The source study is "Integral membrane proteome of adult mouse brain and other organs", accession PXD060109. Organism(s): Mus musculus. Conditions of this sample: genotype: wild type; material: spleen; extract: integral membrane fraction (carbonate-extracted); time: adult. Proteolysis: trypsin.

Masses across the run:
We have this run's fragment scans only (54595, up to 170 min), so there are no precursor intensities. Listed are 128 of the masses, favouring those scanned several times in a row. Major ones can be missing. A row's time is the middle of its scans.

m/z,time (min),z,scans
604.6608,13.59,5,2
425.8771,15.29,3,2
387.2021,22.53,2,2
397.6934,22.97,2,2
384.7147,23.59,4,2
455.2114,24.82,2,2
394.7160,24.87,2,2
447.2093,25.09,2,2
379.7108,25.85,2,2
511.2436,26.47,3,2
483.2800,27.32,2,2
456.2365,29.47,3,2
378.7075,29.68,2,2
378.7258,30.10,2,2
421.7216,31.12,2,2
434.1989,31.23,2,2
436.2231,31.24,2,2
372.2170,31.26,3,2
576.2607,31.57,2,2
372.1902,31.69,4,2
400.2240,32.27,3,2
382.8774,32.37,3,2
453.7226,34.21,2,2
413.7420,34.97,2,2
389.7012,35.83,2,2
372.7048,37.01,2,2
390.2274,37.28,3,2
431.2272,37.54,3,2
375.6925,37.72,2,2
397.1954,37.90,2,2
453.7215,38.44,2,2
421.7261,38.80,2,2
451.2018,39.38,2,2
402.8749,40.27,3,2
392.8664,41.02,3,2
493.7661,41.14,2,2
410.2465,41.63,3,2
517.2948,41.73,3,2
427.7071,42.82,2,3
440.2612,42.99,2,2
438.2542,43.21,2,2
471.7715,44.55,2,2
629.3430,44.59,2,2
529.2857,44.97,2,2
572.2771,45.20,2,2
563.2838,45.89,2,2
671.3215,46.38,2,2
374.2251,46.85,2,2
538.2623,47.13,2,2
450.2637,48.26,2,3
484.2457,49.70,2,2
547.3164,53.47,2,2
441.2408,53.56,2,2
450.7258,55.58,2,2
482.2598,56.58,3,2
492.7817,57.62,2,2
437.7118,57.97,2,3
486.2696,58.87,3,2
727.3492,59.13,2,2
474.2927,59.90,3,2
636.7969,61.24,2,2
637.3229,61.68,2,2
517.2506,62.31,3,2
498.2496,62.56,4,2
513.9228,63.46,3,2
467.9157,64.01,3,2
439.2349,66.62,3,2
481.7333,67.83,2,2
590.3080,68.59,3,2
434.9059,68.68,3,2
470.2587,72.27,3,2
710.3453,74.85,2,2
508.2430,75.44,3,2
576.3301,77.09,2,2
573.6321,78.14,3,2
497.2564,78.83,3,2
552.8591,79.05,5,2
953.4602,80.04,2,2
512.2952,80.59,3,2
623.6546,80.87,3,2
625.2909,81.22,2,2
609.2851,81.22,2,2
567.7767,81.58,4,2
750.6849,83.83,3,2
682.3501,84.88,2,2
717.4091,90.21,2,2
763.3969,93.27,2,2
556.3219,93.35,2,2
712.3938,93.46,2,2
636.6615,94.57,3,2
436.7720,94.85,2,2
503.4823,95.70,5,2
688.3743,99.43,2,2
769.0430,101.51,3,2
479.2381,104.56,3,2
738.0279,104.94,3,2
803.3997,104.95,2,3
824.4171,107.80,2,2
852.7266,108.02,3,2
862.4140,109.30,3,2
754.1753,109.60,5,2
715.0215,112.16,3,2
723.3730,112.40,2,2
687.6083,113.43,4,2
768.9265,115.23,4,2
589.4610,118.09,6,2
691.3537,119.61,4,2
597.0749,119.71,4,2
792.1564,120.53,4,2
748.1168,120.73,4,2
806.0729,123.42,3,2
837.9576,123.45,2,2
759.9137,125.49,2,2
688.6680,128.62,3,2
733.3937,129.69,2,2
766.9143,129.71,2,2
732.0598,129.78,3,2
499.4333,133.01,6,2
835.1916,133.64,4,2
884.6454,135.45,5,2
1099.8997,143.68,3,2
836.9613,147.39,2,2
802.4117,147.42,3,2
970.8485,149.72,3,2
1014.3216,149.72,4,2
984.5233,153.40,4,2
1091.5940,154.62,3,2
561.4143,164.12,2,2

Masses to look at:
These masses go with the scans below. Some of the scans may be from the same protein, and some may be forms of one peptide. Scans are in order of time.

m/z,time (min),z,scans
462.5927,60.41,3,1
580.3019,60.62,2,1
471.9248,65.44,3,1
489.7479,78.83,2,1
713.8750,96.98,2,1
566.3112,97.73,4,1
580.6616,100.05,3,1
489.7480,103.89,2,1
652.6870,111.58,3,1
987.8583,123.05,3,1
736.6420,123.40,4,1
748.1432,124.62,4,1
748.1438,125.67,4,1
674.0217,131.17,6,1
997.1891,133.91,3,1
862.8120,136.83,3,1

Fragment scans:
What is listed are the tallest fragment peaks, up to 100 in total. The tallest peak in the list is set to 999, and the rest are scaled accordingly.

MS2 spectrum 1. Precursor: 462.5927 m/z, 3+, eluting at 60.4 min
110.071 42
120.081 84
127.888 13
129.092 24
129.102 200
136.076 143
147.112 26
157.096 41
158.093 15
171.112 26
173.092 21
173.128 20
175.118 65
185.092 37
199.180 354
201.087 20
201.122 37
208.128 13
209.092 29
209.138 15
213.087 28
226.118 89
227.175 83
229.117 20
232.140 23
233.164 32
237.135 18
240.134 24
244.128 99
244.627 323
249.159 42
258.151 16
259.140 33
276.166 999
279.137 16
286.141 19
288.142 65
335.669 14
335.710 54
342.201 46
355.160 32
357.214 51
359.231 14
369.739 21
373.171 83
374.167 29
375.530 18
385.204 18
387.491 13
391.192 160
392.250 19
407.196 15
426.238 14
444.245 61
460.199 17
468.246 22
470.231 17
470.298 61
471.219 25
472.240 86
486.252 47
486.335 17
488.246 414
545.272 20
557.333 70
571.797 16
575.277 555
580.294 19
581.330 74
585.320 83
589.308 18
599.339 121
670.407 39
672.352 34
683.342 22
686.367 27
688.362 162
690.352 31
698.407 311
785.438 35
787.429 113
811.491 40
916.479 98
Peptide call: LIDKEVISPDTR
Probability: 0.99
Protein: NADH-cytochrome b5 reductase 3 (Cyb5r3, Q9DCN2)
Peak assignments:
y(1): 175.118
y(2): 276.166
y(3): 391.192
y(4): 488.246
y(4)²⁺: 244.627
y(5): 575.277
y(5)²⁺: 288.142
y(6): 688.362
y(7): 787.429
y(8): 916.479
y(10)²⁺: 580.294
b(2): 227.175
b(3): 342.201
b(4): 470.298
b(5): 599.339
b(6): 698.407
b(7): 811.491
y(1)-NH3: 158.093
y(2)-NH3: 259.140
y(3)-NH3: 374.167
y(4)-H2O: 470.231
y(4)-NH3: 471.219
y(5)-H2O²⁺: 279.137
b(5)-H2O: 581.330
a(2): 199.180
a(6): 670.407
SP-CO internal: 157.096
IS-CO internal: 173.128
SP internal: 185.092
IS internal: 201.122
PD internal: 213.087
ID internal: 229.117
DK internal: 244.128
DKE-H2O internal: 355.160
IDK internal: 357.214
DKE internal: 373.171
DKEV internal: 472.240
IDKE internal: 486.252

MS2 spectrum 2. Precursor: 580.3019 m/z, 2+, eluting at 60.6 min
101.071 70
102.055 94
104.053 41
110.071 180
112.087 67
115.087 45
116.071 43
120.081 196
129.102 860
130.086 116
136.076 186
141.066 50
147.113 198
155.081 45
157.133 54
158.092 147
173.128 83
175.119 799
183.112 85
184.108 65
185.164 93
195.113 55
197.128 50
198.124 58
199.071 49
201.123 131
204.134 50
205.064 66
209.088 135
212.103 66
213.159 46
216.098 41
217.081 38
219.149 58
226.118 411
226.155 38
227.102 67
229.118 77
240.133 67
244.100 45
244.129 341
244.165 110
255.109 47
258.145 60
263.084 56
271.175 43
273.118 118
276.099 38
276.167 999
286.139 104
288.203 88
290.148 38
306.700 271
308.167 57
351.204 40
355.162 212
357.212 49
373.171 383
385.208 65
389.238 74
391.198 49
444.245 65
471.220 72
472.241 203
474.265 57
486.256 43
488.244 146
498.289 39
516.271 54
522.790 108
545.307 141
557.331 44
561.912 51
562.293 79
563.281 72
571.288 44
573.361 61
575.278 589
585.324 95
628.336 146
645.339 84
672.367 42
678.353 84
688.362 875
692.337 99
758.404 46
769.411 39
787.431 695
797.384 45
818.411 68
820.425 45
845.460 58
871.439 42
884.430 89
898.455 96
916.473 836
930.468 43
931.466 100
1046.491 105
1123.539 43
Compared with scan 1, the neutral mass is about 226.17 Da lighter. Shared peaks include scan 1's y(1), y(2), y(3), y(4), y(5), y(6), y(7) and y(8). Moved by the same mass: that scan's b(4) to 244.129 (b(2) here), b(5) to 373.171 (b(3) here), b(6) to 472.241 (b(4) here), b(7) to 585.324 (b(5) here).
Peptide call: DKEVISPDTR
Probability: 0.99
Protein: NADH-cytochrome b5 reductase 3 (Cyb5r3, Q9DCN2)
Peak assignments:
y(1): 175.119
y(2): 276.167
y(3): 391.198
y(4): 488.244
y(5): 575.278
y(6): 688.362
y(7): 787.431
y(8): 916.473
y(9)²⁺: 522.790
b(2): 244.129
b(3): 373.171
b(4): 472.241
b(5): 585.324
b(7): 769.411
b(7)²⁺: 385.208
b(8): 884.430
y(1)-NH3: 158.092
y(4)-NH3: 471.220
y(8)-H2O: 898.455
b(2)-H2O: 226.118
b(2)-NH3: 227.102
b(3)-H2O: 355.162
a(4): 444.245
a(5): 557.331
IS-CO internal: 173.128
IS-H2O internal: 183.112
VI-CO internal: 185.164
DT-H2O internal: 199.071
IS internal: 201.123
VI internal: 213.159
DT internal: 217.081
EV internal: 229.118
KE-H2O internal: 240.133
KE internal: 258.145
KEV internal: 357.212
immonium E: 102.055
immonium R-NH3: 112.087

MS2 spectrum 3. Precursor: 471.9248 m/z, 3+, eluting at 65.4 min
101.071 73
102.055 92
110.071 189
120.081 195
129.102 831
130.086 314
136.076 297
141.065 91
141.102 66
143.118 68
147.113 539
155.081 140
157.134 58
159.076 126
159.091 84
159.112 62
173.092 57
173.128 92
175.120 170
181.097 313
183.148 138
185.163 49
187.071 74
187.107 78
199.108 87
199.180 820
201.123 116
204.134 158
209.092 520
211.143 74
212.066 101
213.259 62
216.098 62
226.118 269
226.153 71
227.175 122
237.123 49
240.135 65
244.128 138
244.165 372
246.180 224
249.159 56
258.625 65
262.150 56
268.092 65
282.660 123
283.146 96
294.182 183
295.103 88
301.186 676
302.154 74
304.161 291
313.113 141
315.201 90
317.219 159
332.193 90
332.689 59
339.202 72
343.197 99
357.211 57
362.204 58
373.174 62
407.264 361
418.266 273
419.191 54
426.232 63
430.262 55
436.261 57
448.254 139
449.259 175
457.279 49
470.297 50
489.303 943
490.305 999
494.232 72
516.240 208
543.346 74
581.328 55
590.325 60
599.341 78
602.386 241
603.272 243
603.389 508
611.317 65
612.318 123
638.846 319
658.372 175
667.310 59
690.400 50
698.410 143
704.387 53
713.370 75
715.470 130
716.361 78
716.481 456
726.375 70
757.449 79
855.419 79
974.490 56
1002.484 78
Peptide call: LIDKEVISPDT[Formyl]R
Probability: 0.40
Protein: NADH-cytochrome b5 reductase 3 (Cyb5r3, Q9DCN2), if the peptide is right
Peak assignments:
y(1): 175.120
y(2): 304.161
y(3): 419.191
y(4): 516.240
y(4)²⁺: 258.625
y(5): 603.272
y(6): 716.361
b(2): 227.175
b(4): 470.297
b(5): 599.341
b(6): 698.410
b(5)-H2O: 581.328
b(11)-H2O²⁺: 611.317
a(2): 199.180
immonium E: 102.055

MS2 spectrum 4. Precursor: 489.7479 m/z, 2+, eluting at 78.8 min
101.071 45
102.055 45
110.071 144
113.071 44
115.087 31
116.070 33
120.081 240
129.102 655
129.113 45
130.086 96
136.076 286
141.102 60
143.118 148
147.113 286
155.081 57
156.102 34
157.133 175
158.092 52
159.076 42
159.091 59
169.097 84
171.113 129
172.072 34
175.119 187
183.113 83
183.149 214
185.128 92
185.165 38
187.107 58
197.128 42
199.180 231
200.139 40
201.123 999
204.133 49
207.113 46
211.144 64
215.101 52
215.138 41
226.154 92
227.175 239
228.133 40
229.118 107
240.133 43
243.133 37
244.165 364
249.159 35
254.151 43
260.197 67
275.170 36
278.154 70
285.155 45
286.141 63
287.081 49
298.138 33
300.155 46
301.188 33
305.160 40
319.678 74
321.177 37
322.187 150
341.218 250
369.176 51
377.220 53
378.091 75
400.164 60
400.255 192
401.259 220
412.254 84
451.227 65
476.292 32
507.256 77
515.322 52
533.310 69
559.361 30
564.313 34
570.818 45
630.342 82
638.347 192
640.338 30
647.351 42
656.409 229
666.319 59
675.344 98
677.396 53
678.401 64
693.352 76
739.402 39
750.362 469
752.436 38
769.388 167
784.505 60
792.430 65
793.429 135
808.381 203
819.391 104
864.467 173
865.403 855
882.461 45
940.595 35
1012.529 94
Peptide call: IGDT[Formyl]IEFR
Probability: 0.90
Protein: NADH-cytochrome b5 reductase 3 (Cyb5r3, Q9DCN2)
Peak assignments:
y(1): 175.119
y(2): 322.187
y(3): 451.227
y(4): 564.313
y(5): 693.352
y(6): 808.381
y(7): 865.403
b(2): 171.113
b(3): 286.141
y(1)-NH3: 158.092
y(2)-NH3: 305.160
y(5)-H2O: 675.344
a(2): 143.118
immonium E: 102.055
immonium F: 120.081
immonium R: 129.113

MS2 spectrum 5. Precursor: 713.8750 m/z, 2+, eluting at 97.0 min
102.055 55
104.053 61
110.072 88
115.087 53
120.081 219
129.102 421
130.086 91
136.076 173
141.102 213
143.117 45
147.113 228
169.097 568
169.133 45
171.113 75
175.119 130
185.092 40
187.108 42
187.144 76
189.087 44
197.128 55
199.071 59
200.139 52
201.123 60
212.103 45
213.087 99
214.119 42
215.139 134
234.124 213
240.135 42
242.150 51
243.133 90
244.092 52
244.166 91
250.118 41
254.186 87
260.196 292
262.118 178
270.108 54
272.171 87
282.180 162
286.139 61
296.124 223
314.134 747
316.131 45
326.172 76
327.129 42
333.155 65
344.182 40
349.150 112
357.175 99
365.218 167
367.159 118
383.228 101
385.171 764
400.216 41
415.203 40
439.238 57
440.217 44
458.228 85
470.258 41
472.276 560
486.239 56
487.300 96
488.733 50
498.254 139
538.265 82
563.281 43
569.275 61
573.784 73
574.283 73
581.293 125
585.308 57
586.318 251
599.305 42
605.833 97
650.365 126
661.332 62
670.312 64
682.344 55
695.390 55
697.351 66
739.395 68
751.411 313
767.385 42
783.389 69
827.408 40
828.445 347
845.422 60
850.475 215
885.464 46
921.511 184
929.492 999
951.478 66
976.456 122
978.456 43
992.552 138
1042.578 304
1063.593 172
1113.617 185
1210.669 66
Peptide call: [Formyl]-STPAITLENPDIK
Probability: 0.85
Protein: NADH-cytochrome b5 reductase 3 (Cyb5r3, Q9DCN2)
Peak assignments:
y(1): 147.113
y(2): 260.196
y(4): 472.276
y(5): 586.318
y(7): 828.445
y(8): 929.492
y(9): 1042.578
y(10): 1113.617
y(11): 1210.669
y(11)²⁺: 605.833
b(3): 314.134
b(4): 385.171
b(5): 498.254
b(6): 599.305
y(1)-H2O: 129.102
y(1)-NH3: 130.086
y(6)-H2O: 697.351
b(2)-H2O: 199.071
b(3)-H2O: 296.124
b(4)-H2O: 367.159
b(6)-H2O: 581.293
a(2): 189.087
a(3): 286.139
a(4): 357.175
a(5): 470.258
PA-CO internal: 141.102
PA internal: 169.097
PD-CO internal: 185.092
IT-CO internal: 187.144
IT-H2O internal: 197.128
NP internal: 212.103
PD internal: 213.087
IT internal: 215.139
LE internal: 243.133
EN internal: 244.092
PAI internal: 282.180
PDI internal: 326.172
NPD internal: 327.129
TLE internal: 344.182
TPAI internal: 383.228
NPDI internal: 440.217
immonium E: 102.055

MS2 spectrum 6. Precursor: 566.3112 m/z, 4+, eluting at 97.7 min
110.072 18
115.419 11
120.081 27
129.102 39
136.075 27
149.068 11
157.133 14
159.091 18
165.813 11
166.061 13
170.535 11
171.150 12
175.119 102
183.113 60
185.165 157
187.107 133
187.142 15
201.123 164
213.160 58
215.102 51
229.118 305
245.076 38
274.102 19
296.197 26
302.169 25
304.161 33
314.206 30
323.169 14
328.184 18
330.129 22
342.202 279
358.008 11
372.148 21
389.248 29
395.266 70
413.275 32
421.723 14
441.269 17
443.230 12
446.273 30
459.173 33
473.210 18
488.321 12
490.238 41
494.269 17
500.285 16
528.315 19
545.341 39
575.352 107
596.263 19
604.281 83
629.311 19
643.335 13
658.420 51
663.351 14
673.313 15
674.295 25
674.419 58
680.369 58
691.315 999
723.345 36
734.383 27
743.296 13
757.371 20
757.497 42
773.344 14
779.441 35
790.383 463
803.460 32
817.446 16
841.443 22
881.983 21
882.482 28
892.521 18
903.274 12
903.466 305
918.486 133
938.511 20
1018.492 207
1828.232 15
Peptide call: IGDTIEFRGPNGLLVYQGKGK
Probability: 0.90
Protein: NADH-cytochrome b5 reductase 3 (Cyb5r3, Q9DCN2)
Peak assignments:
y(4): 389.248
y(6): 680.369
y(7): 779.441
y(8): 892.521
y(15)²⁺: 817.446
y(16)²⁺: 881.983
y(17)²⁺: 938.511
b(6): 629.311
y(1)-H2O: 129.102
y(2)-NH3: 187.107
y(5)-NH3: 500.285
y(6)-NH3: 663.351
immonium F: 120.081
immonium Y: 136.075
y(16)²⁺ 13C: 882.482
Probably co-isolated: LDLVSNWER (2+, m/z 566.29): y(1) 175.119, b(2) 229.118, y(2) 304.161, b(3) 342.202, b(4) 441.269, y(3) 490.238, y(4) 604.281, y(5) 691.315, y(6) 790.383, y(7) 903.466, y(8) 1018.492

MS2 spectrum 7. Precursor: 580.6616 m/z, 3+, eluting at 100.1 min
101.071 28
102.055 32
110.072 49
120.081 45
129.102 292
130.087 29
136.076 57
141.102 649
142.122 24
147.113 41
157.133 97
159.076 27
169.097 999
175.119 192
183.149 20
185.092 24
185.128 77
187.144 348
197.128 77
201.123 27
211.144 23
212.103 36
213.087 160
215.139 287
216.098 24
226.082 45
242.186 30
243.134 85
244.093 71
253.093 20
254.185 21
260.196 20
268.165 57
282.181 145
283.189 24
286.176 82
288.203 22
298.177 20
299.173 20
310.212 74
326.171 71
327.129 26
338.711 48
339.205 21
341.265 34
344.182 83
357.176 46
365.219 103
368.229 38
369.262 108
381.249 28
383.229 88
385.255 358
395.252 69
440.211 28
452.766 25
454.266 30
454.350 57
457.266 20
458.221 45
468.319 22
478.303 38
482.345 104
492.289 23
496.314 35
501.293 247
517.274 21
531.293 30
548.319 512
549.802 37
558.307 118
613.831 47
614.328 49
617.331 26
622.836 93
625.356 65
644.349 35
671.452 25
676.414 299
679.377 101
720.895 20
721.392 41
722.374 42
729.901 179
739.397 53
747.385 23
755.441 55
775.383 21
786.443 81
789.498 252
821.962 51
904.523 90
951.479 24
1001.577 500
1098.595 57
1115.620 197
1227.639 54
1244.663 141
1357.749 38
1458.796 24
Peptide call: PAITLENPDIKYPLR
Probability: 0.99
Protein: NADH-cytochrome b5 reductase 3 (Cyb5r3, Q9DCN2)
Peak assignments:
y(1): 175.119
y(2): 288.203
y(3): 385.255
y(4): 548.319
y(5): 676.414
y(5)²⁺: 338.711
y(6): 789.498
y(6)²⁺: 395.252
y(7): 904.523
y(7)²⁺: 452.766
y(8): 1001.577
y(8)²⁺: 501.293
y(9): 1115.620
y(10): 1244.663
y(10)²⁺: 622.836
y(11): 1357.749
y(11)²⁺: 679.377
y(12): 1458.796
y(12)²⁺: 729.901
y(13)²⁺: 786.443
y(14)²⁺: 821.962
b(2): 169.097
b(3): 282.181
b(4): 383.229
b(5): 496.314
b(6): 625.356
b(7): 739.397
b(9): 951.479
y(3)-NH3: 368.229
y(4)-NH3: 531.293
y(8)-H2O²⁺: 492.289
y(9)-NH3: 1098.595
y(9)-NH3²⁺: 549.802
y(10)-NH3: 1227.639
y(10)-H2O²⁺: 613.831
y(10)-NH3²⁺: 614.328
y(12)-H2O²⁺: 720.895
b(4)-H2O: 365.219
b(5)-H2O: 478.303
b(7)-H2O: 721.392
b(7)-NH3: 722.374
a(2): 141.102
a(3): 254.185
a(5): 468.319
AI-CO internal: 157.133
PL-CO internal: 183.149
PD-CO internal: 185.092
AI internal: 185.128
IT-CO internal: 187.144
IT-H2O internal: 197.128
PL internal: 211.144
NP internal: 212.103
PD internal: 213.087
IT internal: 215.139
EN-CO internal: 216.098
EN-H2O internal: 226.082
IK internal: 242.186
LE internal: 243.134
EN internal: 244.093
AIT-H2O internal: 268.165
AIT internal: 286.176
PDI internal: 326.171
NPD internal: 327.129
TLE internal: 344.182
LEN internal: 357.176
NPDI internal: 440.211
PDIK internal: 454.266
ITLE internal: 457.266
TLEN internal: 458.221
PDIKY internal: 617.331
immonium E: 102.055
immonium Y: 136.076

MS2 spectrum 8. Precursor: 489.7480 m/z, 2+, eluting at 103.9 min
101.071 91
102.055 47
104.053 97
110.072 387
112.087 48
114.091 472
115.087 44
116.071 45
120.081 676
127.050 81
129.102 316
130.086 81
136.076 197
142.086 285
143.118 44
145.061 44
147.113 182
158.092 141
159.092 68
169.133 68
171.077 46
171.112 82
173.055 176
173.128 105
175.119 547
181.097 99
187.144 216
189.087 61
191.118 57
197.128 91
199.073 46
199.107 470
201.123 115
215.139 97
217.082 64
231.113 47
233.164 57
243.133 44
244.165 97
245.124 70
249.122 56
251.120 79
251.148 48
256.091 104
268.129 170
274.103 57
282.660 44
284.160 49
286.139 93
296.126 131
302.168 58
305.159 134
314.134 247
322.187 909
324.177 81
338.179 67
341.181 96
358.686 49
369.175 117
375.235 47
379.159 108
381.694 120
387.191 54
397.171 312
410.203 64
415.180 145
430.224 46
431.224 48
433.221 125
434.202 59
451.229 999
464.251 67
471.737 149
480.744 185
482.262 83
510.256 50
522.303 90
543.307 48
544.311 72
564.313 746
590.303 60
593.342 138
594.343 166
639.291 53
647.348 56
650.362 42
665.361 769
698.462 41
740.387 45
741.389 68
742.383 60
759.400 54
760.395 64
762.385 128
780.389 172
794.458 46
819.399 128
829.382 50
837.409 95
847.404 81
The same precursor as scan 4, but 25 min later. A modification may sit on another residue here, which would move the fragments between the two sites. Shared peaks include that scan's y(1), y(2), y(3) and y(4).
Peptide call: [Formyl]-IGDTIEFR
Probability: 0.90
Protein: NADH-cytochrome b5 reductase 3 (Cyb5r3, Q9DCN2)
Peak assignments:
y(1): 175.119
y(2): 322.187
y(3): 451.229
y(4): 564.313
y(4)²⁺: 282.660
y(5): 665.361
y(6): 780.389
y(7): 837.409
b(1): 142.086
b(2): 199.107
b(3): 314.134
b(4): 415.180
y(1)-NH3: 158.092
y(2)-NH3: 305.159
y(3)-H2O: 433.221
y(3)-NH3: 434.202
y(5)-H2O: 647.348
y(5)-H2O²⁺: 324.177
y(6)-H2O²⁺: 381.694
y(7)-H2O: 819.399
y(7)-H2O²⁺: 410.203
b(2)-H2O: 181.097
b(3)-H2O: 296.126
b(4)-H2O: 397.171
b(5)-H2O: 510.256
a(1): 114.091
a(2): 171.112
a(3): 286.139
precursor-H2O²⁺: 480.744
GD-CO internal: 145.061
GD internal: 173.055
TI-CO internal: 187.144
DT-CO internal: 189.087
TI-H2O internal: 197.128
DT-H2O internal: 199.073
TI internal: 215.139
DT internal: 217.082
IE internal: 243.133
GDT-H2O internal: 256.091
GDT internal: 274.103
immonium E: 102.055
immonium R-NH3: 112.087
immonium F: 120.081

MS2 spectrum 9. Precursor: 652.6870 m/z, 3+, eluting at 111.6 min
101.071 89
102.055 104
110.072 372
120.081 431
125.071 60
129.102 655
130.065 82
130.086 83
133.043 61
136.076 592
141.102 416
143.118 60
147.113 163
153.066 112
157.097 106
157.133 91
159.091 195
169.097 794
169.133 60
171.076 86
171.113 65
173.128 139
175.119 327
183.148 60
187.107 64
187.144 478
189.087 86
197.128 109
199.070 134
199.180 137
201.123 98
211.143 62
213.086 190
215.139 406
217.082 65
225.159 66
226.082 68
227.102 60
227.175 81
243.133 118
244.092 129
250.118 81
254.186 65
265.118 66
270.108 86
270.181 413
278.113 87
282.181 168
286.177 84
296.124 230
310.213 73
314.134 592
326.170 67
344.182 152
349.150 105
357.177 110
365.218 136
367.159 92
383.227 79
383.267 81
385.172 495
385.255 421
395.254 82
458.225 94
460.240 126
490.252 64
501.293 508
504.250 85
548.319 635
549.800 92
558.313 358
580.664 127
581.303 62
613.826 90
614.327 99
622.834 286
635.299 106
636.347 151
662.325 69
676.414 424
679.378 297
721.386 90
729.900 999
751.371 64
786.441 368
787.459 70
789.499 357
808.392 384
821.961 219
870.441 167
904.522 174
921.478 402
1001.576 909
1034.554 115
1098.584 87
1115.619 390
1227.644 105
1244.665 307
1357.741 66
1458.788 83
Relative to scan 5, this peptide measures about 529.30 Da heavier. Shared peaks include scan 5's b(3) and b(4). Moved by the same mass: scan 5's y(1) to 676.414 (y(5) here), y(2) to 789.499 (y(6) here), y(4) to 1001.576 (y(8) here), y(5) to 1115.619 (y(9) here), y(7) to 1357.741 (y(11) here).
Peptide call: [Formyl]-STPAITLENPDIKYPLR
Probability: 0.60
Alternative assignments: S[Formyl]TPAITLENPDIKYPLR, 0.15; ST[Formyl]PAITLENPDIKYPLR, 0.10
The fragments leave the site open.
Protein: NADH-cytochrome b5 reductase 3 (Cyb5r3, Q9DCN2)
Peak assignments (first sequence):
y(1): 175.119
y(3): 385.255
y(4): 548.319
y(5): 676.414
y(6): 789.499
y(6)²⁺: 395.254
y(7): 904.522
y(8): 1001.576
y(8)²⁺: 501.293
y(9): 1115.619
y(9)²⁺: 558.313
y(10): 1244.665
y(10)²⁺: 622.834
y(11): 1357.741
y(11)²⁺: 679.378
y(12): 1458.788
y(12)²⁺: 729.900
y(13)²⁺: 786.441
y(14)²⁺: 821.961
y(15)³⁺: 580.664
b(2): 217.082
b(3): 314.134
b(4): 385.172
y(9)-NH3: 1098.584
y(9)-NH3²⁺: 549.800
y(10)-NH3: 1227.644
y(10)-H2O²⁺: 613.826
y(10)-NH3²⁺: 614.327
y(12)-NH3²⁺: 721.386
b(2)-H2O: 199.070
b(3)-H2O: 296.124
b(4)-H2O: 367.159
a(2): 189.087
a(4): 357.177
PA-CO internal: 141.102
PA internal: 169.097
PL-CO internal: 183.148
IT-CO internal: 187.144
IT-H2O internal: 197.128
PL internal: 211.143
PD internal: 213.086
IT internal: 215.139
EN-H2O internal: 226.082
LE internal: 243.133
EN internal: 244.092
PAI internal: 282.181
AIT internal: 286.177
PDI internal: 326.170
TLE internal: 344.182
TPAI internal: 383.227
TLEN internal: 458.225
immonium E: 102.055
immonium Y: 136.076

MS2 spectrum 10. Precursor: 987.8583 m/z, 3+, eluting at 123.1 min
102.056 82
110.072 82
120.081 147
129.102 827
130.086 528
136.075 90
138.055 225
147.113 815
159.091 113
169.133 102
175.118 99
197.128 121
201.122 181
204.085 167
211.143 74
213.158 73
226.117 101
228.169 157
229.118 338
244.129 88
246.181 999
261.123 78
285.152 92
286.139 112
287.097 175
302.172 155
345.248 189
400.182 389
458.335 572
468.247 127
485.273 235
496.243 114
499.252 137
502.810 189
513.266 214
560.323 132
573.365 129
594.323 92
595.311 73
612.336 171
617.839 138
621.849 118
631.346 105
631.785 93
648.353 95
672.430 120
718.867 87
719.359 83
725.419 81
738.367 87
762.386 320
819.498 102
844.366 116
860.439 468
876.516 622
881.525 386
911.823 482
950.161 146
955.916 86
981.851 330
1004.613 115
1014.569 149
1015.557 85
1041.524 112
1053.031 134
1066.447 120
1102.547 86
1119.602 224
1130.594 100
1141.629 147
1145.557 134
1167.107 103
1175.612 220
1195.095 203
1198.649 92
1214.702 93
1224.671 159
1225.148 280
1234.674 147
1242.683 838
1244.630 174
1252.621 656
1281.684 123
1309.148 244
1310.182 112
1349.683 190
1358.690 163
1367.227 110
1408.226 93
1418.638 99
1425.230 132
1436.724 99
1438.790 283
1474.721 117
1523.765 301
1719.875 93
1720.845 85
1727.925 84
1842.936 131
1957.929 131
Peptide call: IDGNLVIRPYTPVSSDDDKGFVDLVVK
Probability: 0.99
Protein: NADH-cytochrome b5 reductase 3 (Cyb5r3, Q9DCN2)
Peak assignments:
y(1): 147.113
y(2): 246.181
y(3): 345.248
y(4): 458.335
y(5): 573.365
y(6): 672.430
y(7): 819.498
y(8): 876.516
y(9): 1004.613
y(9)²⁺: 502.810
y(10)²⁺: 560.323
y(11): 1234.674
y(11)²⁺: 617.839
y(12): 1349.683
y(13): 1436.724
y(13)²⁺: 718.867
y(14): 1523.765
y(14)²⁺: 762.386
y(16): 1719.875
y(16)²⁺: 860.439
y(21)²⁺: 1175.612
y(22)²⁺: 1225.148
y(23)²⁺: 1281.684
y(25)²⁺: 1367.227
y(25)³⁺: 911.823
y(26)³⁺: 950.161
b(2): 229.118
b(3): 286.139
b(4): 400.182
b(5): 513.266
b(6): 612.336
b(7): 725.419
b(8): 881.525
b(10): 1141.629
b(11): 1242.683
b(11)²⁺: 621.849
b(13): 1438.790
b(17): 1842.936
b(18): 1957.929
b(21)²⁺: 1145.557
b(22)²⁺: 1195.095
b(23)²⁺: 1252.621
b(24)²⁺: 1309.148
b(25)²⁺: 1358.690
b(26)²⁺: 1408.226
y(1)-H2O: 129.102
y(1)-NH3: 130.086
y(2)-H2O: 228.169
y(21)-NH3²⁺: 1167.107
b(5)-NH3: 496.243
b(6)-H2O: 594.323
b(6)-NH3: 595.311
b(11)-H2O: 1224.671
a(2): 201.122
a(5): 485.273
precursor-H2O³⁺: 981.851
PV-CO internal: 169.133
PV internal: 197.128
LV internal: 213.158
DK internal: 244.129
PY internal: 261.123
DGN internal: 287.097
immonium F: 120.081
immonium Y: 136.075

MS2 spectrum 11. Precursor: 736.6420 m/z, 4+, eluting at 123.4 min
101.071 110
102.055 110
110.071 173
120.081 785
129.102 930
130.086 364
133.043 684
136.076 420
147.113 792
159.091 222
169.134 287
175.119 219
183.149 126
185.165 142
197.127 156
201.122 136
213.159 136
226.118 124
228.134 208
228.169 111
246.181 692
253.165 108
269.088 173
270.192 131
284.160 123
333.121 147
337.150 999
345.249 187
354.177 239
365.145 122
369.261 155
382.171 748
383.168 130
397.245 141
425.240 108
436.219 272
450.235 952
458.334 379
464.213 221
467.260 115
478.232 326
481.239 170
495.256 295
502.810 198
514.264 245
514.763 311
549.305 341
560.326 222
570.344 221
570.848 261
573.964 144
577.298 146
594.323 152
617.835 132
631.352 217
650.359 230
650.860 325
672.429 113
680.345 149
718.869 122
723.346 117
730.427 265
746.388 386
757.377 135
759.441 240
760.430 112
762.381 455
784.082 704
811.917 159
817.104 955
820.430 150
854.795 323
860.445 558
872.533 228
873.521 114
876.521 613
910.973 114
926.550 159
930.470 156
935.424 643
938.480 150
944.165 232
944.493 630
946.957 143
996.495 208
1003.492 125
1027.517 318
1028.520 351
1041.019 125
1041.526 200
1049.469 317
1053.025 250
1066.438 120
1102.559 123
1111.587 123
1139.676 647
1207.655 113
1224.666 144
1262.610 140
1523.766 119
Compared with scan 10, this peptide measures about 18.01 Da lighter. Recurring here: scan 10's y(8), y(9)²⁺, y(10)²⁺, y(11)²⁺, y(13)²⁺, y(14), y(14)²⁺ and y(16)²⁺. Moved by the same mass, divided by the ion's charge: scan 10's b(4) to 382.171, b(5) to 495.256, b(6) to 594.323, b(11) to 1224.666, y(26)³⁺ to 944.165.
Peptide call: ID[Dehydrated]GNLVIRPYTPVSSDDDKGFVDLVVK
Probability: 0.85
Protein: NADH-cytochrome b5 reductase 3 (Cyb5r3, Q9DCN2)
Peak assignments:
y(1): 147.113
y(2): 246.181
y(3): 345.249
y(4): 458.334
y(6): 672.429
y(8): 876.521
y(9)²⁺: 502.810
y(10)²⁺: 560.326
y(11)²⁺: 617.835
y(13)²⁺: 718.869
y(14): 1523.766
y(14)²⁺: 762.381
y(15)²⁺: 811.917
y(16)²⁺: 860.445
y(16)³⁺: 573.964
y(17)²⁺: 910.973
y(19)²⁺: 1041.019
y(20)³⁺: 746.388
y(21)³⁺: 784.082
y(22)³⁺: 817.104
y(23)³⁺: 854.795
y(26)³⁺: 944.165
b(4): 382.171
b(5): 495.256
b(6): 594.323
b(11): 1224.666
y(1)-H2O: 129.102
y(1)-NH3: 130.086
y(2)-H2O: 228.169
b(4)-NH3: 365.145
b(5)-NH3: 478.232
b(6)-NH3: 577.298
b(11)-NH3: 1207.655
a(4): 354.177
a(5): 467.260
PV-CO internal: 169.134
LV-CO internal: 185.165
PV internal: 197.127
LV internal: 213.159
NL internal: 228.134
D[Dehydrated]GN internal: 269.088
IR internal: 270.192
PVS internal: 284.160
VIR internal: 369.261
immonium F: 120.081
immonium Y: 136.076
y(26)³⁺ 13C: 944.493
y(19)²⁺ 13C: 1041.526

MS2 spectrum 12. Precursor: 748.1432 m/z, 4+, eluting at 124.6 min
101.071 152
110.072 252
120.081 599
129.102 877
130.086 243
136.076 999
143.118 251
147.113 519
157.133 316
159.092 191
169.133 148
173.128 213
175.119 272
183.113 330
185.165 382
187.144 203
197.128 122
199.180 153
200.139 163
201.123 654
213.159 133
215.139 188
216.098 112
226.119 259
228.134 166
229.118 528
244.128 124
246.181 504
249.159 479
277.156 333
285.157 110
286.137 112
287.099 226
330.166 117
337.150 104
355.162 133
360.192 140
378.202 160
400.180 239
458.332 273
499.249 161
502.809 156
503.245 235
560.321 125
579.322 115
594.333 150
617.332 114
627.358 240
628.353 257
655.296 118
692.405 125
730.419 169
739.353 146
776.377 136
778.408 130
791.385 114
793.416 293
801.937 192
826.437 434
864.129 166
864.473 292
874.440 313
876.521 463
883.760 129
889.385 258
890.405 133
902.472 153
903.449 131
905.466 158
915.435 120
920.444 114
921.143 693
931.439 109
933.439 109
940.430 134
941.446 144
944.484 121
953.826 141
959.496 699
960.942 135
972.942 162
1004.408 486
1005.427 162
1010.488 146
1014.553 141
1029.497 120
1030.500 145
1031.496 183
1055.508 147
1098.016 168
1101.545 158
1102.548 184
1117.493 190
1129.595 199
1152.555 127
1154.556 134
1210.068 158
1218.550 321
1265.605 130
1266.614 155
Peptide call: IDGNLVIRPYTPVS[Formyl]SDDDKGFVDLVVK
Probability: 0.45
Alternative assignments: IDGNLVIRPYTPVSS[Formyl]DDDKGFVDLVVK, 0.45
The fragments leave the site open.
Protein: NADH-cytochrome b5 reductase 3 (Cyb5r3, Q9DCN2)
Peak assignments (first sequence):
y(1): 147.113
y(2): 246.181
y(3)²⁺: 173.128
y(4): 458.332
y(8): 876.521
y(9)²⁺: 502.809
y(10)²⁺: 560.321
y(14)²⁺: 776.377
y(16)²⁺: 874.440
y(21)³⁺: 793.416
y(22)³⁺: 826.437
y(23)³⁺: 864.129
y(25)³⁺: 921.143
y(26)³⁺: 959.496
b(2): 229.118
b(3): 286.137
b(4): 400.180
b(23)²⁺: 1266.614
y(1)-H2O: 129.102
y(1)-NH3: 130.086
b(6)-H2O: 594.333
a(2): 201.123
GNL internal: 285.157
DGN internal: 287.099
immonium F: 120.081
immonium Y: 136.076

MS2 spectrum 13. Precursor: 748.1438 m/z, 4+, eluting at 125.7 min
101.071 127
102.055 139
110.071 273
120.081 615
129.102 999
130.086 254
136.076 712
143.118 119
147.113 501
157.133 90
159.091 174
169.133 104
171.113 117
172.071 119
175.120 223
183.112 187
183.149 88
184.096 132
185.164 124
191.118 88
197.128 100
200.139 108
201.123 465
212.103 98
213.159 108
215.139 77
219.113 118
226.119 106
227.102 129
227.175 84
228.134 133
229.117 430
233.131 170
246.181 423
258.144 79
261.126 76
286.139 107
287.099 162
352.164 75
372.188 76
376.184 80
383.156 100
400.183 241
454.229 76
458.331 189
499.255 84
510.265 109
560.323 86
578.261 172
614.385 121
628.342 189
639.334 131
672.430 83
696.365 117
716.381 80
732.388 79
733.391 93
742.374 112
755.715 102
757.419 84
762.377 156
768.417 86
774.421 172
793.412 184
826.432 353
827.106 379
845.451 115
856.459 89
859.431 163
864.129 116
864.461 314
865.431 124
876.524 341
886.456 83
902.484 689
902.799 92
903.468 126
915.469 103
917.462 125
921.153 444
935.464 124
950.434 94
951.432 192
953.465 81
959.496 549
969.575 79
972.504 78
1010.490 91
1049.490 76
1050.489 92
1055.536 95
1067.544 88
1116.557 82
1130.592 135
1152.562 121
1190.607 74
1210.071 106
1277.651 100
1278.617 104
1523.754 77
Relative to scan 10, the neutral mass is about 27.99 Da heavier. The peaks in common include scan 10's y(1), y(2), y(4), y(6), y(8), y(10)²⁺, y(14) and y(14)²⁺. Shifted by that mass, divided by the ion's charge: scan 10's y(25)³⁺ to 921.153, y(26)³⁺ to 959.496.
Peptide call: IDGNLVIRPYT[Formyl]PVSSDDDKGFVDLVVK
Probability: 0.75
Protein: NADH-cytochrome b5 reductase 3 (Cyb5r3, Q9DCN2), if the peptide is right
Peak assignments:
y(1): 147.113
y(2): 246.181
y(4): 458.331
y(6): 672.430
y(8): 876.524
y(10)²⁺: 560.323
y(14): 1523.754
y(14)²⁺: 762.377
y(20)³⁺: 755.715
y(21)³⁺: 793.412
y(22)³⁺: 826.432
y(23)³⁺: 864.129
y(25)³⁺: 921.153
y(26)³⁺: 959.496
b(2): 229.117
b(3): 286.139
b(4): 400.183
b(25)³⁺: 915.469
y(1)-H2O: 129.102
y(1)-NH3: 130.086
b(4)-NH3: 383.156
b(14)-H2O²⁺: 768.417
a(2): 201.123
a(3): 258.144
a(4): 372.188
DGN internal: 287.099
immonium F: 120.081
immonium Y: 136.076
y(23)³⁺ 13C: 864.461

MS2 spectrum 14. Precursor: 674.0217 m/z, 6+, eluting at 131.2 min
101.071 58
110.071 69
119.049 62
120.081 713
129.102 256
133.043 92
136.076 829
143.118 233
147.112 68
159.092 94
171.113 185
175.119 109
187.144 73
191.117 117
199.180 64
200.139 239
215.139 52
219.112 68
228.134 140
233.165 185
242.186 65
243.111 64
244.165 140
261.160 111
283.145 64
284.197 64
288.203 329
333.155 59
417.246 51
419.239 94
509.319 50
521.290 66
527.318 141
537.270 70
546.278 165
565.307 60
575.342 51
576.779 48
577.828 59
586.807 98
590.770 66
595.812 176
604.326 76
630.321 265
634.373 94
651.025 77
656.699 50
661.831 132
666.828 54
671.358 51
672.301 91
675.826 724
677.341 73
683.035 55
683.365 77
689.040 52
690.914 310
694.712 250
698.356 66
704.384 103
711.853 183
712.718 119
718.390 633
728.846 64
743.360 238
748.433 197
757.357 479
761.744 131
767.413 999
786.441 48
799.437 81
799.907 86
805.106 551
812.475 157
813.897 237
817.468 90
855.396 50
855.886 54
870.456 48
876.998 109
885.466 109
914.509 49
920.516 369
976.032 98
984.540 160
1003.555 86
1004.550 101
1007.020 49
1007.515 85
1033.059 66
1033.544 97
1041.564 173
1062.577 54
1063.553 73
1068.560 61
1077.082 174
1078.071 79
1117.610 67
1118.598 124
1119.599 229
Peptide call: AVLKDPNDHTVC[Carbamidomethyl]YLLFANQSEKDILLRPELEELR
Probability: 0.99
Protein: NADH-cytochrome b5 reductase 3 (Cyb5r3, Q9DCN2)
Peak assignments:
y(1): 175.119
y(2): 288.203
y(3): 417.246
y(7): 885.466
y(8): 1041.564
y(8)²⁺: 521.290
y(9)²⁺: 577.828
y(10)²⁺: 634.373
y(11)²⁺: 690.914
y(12)²⁺: 748.433
y(13)²⁺: 812.475
y(14)²⁺: 876.998
y(15)²⁺: 920.516
y(16)²⁺: 984.540
y(16)³⁺: 656.699
y(17)³⁺: 694.712
y(18)²⁺: 1077.082
y(18)³⁺: 718.390
y(19)³⁺: 767.413
y(20)³⁺: 805.106
b(2): 171.113
b(3): 284.197
b(5): 527.318
b(11)²⁺: 595.812
b(12)²⁺: 675.826
b(13)²⁺: 757.357
b(14)²⁺: 813.897
y(16)-NH3²⁺: 976.032
y(17)-NH3²⁺: 1033.059
y(18)-NH3²⁺: 1068.560
b(10)-H2O²⁺: 537.270
b(11)-H2O²⁺: 586.807
b(12)-H2O²⁺: 666.828
a(2): 143.118
FA-CO internal: 191.117
FA internal: 219.112
LF-CO internal: 233.165
LK internal: 242.186
NQ internal: 243.111
LF internal: 261.160
FAN internal: 333.155
immonium Q: 101.071
immonium H: 110.071
immonium F: 120.081
immonium C(cam): 133.043
immonium Y: 136.076

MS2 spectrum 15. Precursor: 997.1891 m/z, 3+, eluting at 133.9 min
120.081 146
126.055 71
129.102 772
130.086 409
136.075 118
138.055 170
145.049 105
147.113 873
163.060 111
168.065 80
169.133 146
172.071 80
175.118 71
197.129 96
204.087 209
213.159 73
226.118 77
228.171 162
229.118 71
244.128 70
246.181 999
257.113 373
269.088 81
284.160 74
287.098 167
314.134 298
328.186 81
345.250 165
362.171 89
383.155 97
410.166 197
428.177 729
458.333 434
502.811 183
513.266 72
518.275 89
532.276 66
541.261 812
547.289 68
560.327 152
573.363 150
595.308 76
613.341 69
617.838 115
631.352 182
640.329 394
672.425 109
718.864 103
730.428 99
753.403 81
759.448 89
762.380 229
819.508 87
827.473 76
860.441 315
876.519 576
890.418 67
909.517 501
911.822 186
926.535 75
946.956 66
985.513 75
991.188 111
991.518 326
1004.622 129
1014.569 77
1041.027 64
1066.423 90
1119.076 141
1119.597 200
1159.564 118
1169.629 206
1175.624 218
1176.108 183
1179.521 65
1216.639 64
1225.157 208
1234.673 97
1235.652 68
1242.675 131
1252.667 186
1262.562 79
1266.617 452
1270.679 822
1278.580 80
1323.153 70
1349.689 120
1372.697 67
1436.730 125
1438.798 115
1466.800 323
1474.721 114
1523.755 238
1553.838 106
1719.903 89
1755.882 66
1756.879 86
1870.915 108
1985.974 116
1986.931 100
Against scan 10, this peptide measures about 27.99 Da heavier. Recurring here: that scan's y(13)²⁺, y(14), y(14)²⁺, y(16), y(16)²⁺, y(21)²⁺, y(22)²⁺ and y(25)³⁺. Moved by the same mass: that scan's b(2) to 257.113, b(3) to 314.134, b(4) to 428.177, b(5) to 541.261, b(6) to 640.329.
Peptide call: [Formyl]-IDGNLVIRPYTPVSSDDDKGFVDLVVK
Probability: 0.80
Protein: NADH-cytochrome b5 reductase 3 (Cyb5r3, Q9DCN2), if the peptide is right
Peak assignments:
y(1): 147.113
y(2): 246.181
y(3): 345.250
y(4): 458.333
y(5): 573.363
y(6): 672.425
y(7): 819.508
y(8): 876.519
y(9): 1004.622
y(9)²⁺: 502.811
y(10)²⁺: 560.327
y(11): 1234.673
y(11)²⁺: 617.838
y(12): 1349.689
y(13): 1436.730
y(13)²⁺: 718.864
y(14): 1523.755
y(14)²⁺: 762.380
y(16): 1719.903
y(16)²⁺: 860.441
y(19)²⁺: 1041.027
y(20)²⁺: 1119.076
y(21)²⁺: 1175.624
y(22)²⁺: 1225.157
y(25)³⁺: 911.822
b(2): 257.113
b(3): 314.134
b(4): 428.177
b(5): 541.261
b(6): 640.329
b(7): 753.403
b(8): 909.517
b(10): 1169.629
b(11): 1270.679
b(13): 1466.800
b(14): 1553.838
b(16): 1755.882
b(17): 1870.915
b(18): 1985.974
b(21)²⁺: 1159.564
b(23)²⁺: 1266.617
b(24)²⁺: 1323.153
b(25)²⁺: 1372.697
y(1)-H2O: 129.102
y(1)-NH3: 130.086
y(2)-H2O: 228.171
y(11)-H2O: 1216.639
b(4)-H2O: 410.166
b(11)-H2O: 1252.667
a(2): 229.118
a(5): 513.266
a(13): 1438.798
precursor-H2O³⁺: 991.188
precursor-NH3³⁺: 991.518
PV-CO internal: 169.133
GN internal: 172.071
PV internal: 197.129
LV internal: 213.159
DK internal: 244.128
PVS internal: 284.160
DGN internal: 287.098
VDL internal: 328.186
PYT internal: 362.171
RPYT internal: 518.275
immonium F: 120.081
immonium Y: 136.075
b(16) 13C: 1756.879

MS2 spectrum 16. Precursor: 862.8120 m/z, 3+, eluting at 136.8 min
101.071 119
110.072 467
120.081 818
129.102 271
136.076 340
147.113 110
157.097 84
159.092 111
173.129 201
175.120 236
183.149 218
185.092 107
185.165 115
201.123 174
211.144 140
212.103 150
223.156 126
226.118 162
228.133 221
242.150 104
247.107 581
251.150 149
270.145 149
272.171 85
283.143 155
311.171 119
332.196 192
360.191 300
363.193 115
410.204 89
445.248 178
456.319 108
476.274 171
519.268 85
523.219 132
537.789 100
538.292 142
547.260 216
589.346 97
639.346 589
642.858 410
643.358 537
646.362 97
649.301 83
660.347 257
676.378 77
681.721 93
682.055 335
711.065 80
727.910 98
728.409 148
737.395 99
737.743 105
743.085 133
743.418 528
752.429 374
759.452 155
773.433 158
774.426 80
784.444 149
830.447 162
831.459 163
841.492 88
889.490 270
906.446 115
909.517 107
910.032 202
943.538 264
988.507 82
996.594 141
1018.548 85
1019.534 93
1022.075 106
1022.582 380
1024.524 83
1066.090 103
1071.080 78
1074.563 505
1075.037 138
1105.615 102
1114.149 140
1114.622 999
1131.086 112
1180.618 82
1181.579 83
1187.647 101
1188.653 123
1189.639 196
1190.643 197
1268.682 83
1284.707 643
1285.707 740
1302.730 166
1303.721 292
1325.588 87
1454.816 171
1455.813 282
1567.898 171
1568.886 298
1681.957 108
Peptide call: [Formyl]-FALPSPQHILGLPIGQHIYLSTR
Probability: 0.80
Protein: NADH-cytochrome b5 reductase 3 (Cyb5r3, Q9DCN2), if the peptide is right
Peak assignments:
y(1): 175.120
y(3): 363.193
y(4): 476.274
y(5): 639.346
y(6): 752.429
y(7): 889.490
y(7)²⁺: 445.248
y(9): 1074.563
y(9)²⁺: 537.789
y(10): 1187.647
y(11): 1284.707
y(11)²⁺: 642.858
y(13): 1454.816
y(13)²⁺: 727.910
y(14): 1567.898
y(14)²⁺: 784.444
y(16)²⁺: 909.517
y(18)²⁺: 1022.075
y(20)³⁺: 743.085
b(2): 247.107
b(3): 360.191
b(8): 906.446
b(9): 1019.534
b(11): 1189.639
b(12): 1302.730
y(5)-H2O²⁺: 311.171
y(20)-NH3²⁺: 1105.615
b(10)-H2O: 1114.622
b(12)-NH3: 1285.707
b(12)-NH3²⁺: 643.358
a(3): 332.196
PS-CO internal: 157.097
LS-CO internal: 173.129
LP-CO internal: 183.149
PS internal: 185.092
LS internal: 201.123
LP internal: 211.144
HI-CO internal: 223.156
PQ internal: 226.118
HI internal: 251.150
PSPQ internal: 410.204
PSPQH internal: 547.260
PQHIL internal: 589.346
PSPQHI internal: 660.347
immonium Q: 101.071
immonium H: 110.072
immonium F: 120.081
immonium Y: 136.076
y(13)²⁺ 13C: 728.409
y(10) 13C: 1188.653
b(11) 13C: 1190.643
y(13) 13C: 1455.813

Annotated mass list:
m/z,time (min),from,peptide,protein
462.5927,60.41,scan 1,LIDKEVISPDTR,Cyb5r3
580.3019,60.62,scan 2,DKEVISPDTR,Cyb5r3
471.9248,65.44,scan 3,LIDKEVISPDT[Formyl]R (only a guess),"Cyb5r3, if the peptide is right"
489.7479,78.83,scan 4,IGDT[Formyl]IEFR,Cyb5r3
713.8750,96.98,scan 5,[Formyl]-STPAITLENPDIK,Cyb5r3
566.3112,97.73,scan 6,IGDTIEFRGPNGLLVYQGKGK,Cyb5r3
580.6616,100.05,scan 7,PAITLENPDIKYPLR,Cyb5r3
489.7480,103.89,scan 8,[Formyl]-IGDTIEFR,Cyb5r3
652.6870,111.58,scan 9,[Formyl]-STPAITLENPDIKYPLR (site uncertain),Cyb5r3
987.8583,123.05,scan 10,IDGNLVIRPYTPVSSDDDKGFVDLVVK,Cyb5r3
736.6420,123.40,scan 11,ID[Dehydrated]GNLVIRPYTPVSSDDDKGFVDLVVK,Cyb5r3
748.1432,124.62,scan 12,IDGNLVIRPYTPVS[Formyl]SDDDKGFVDLVVK (site uncertain),Cyb5r3
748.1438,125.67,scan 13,IDGNLVIRPYT[Formyl]PVSSDDDKGFVDLVVK (uncertain),"Cyb5r3, if the peptide is right"
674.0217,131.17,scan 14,AVLKDPNDHTVC[Carbamidomethyl]YLLFANQSEKDILLRPELEELR,Cyb5r3
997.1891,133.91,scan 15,[Formyl]-IDGNLVIRPYTPVSSDDDKGFVDLVVK (uncertain),"Cyb5r3, if the peptide is right"
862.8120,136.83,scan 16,[Formyl]-FALPSPQHILGLPIGQHIYLSTR (uncertain),"Cyb5r3, if the peptide is right"

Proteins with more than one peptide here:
- Scans 1, 2, 4, 5, 6, 7, 8, 9, 10, 11, 12 and 14: 9 peptides of NADH-cytochrome b5 reductase 3 (Cyb5r3, Q9DCN2). These scans cover residues 30-58, 85-111, 136-156 and 193-226 of its 301 residues. Scans 3, 13, 15 and 16 may belong here too.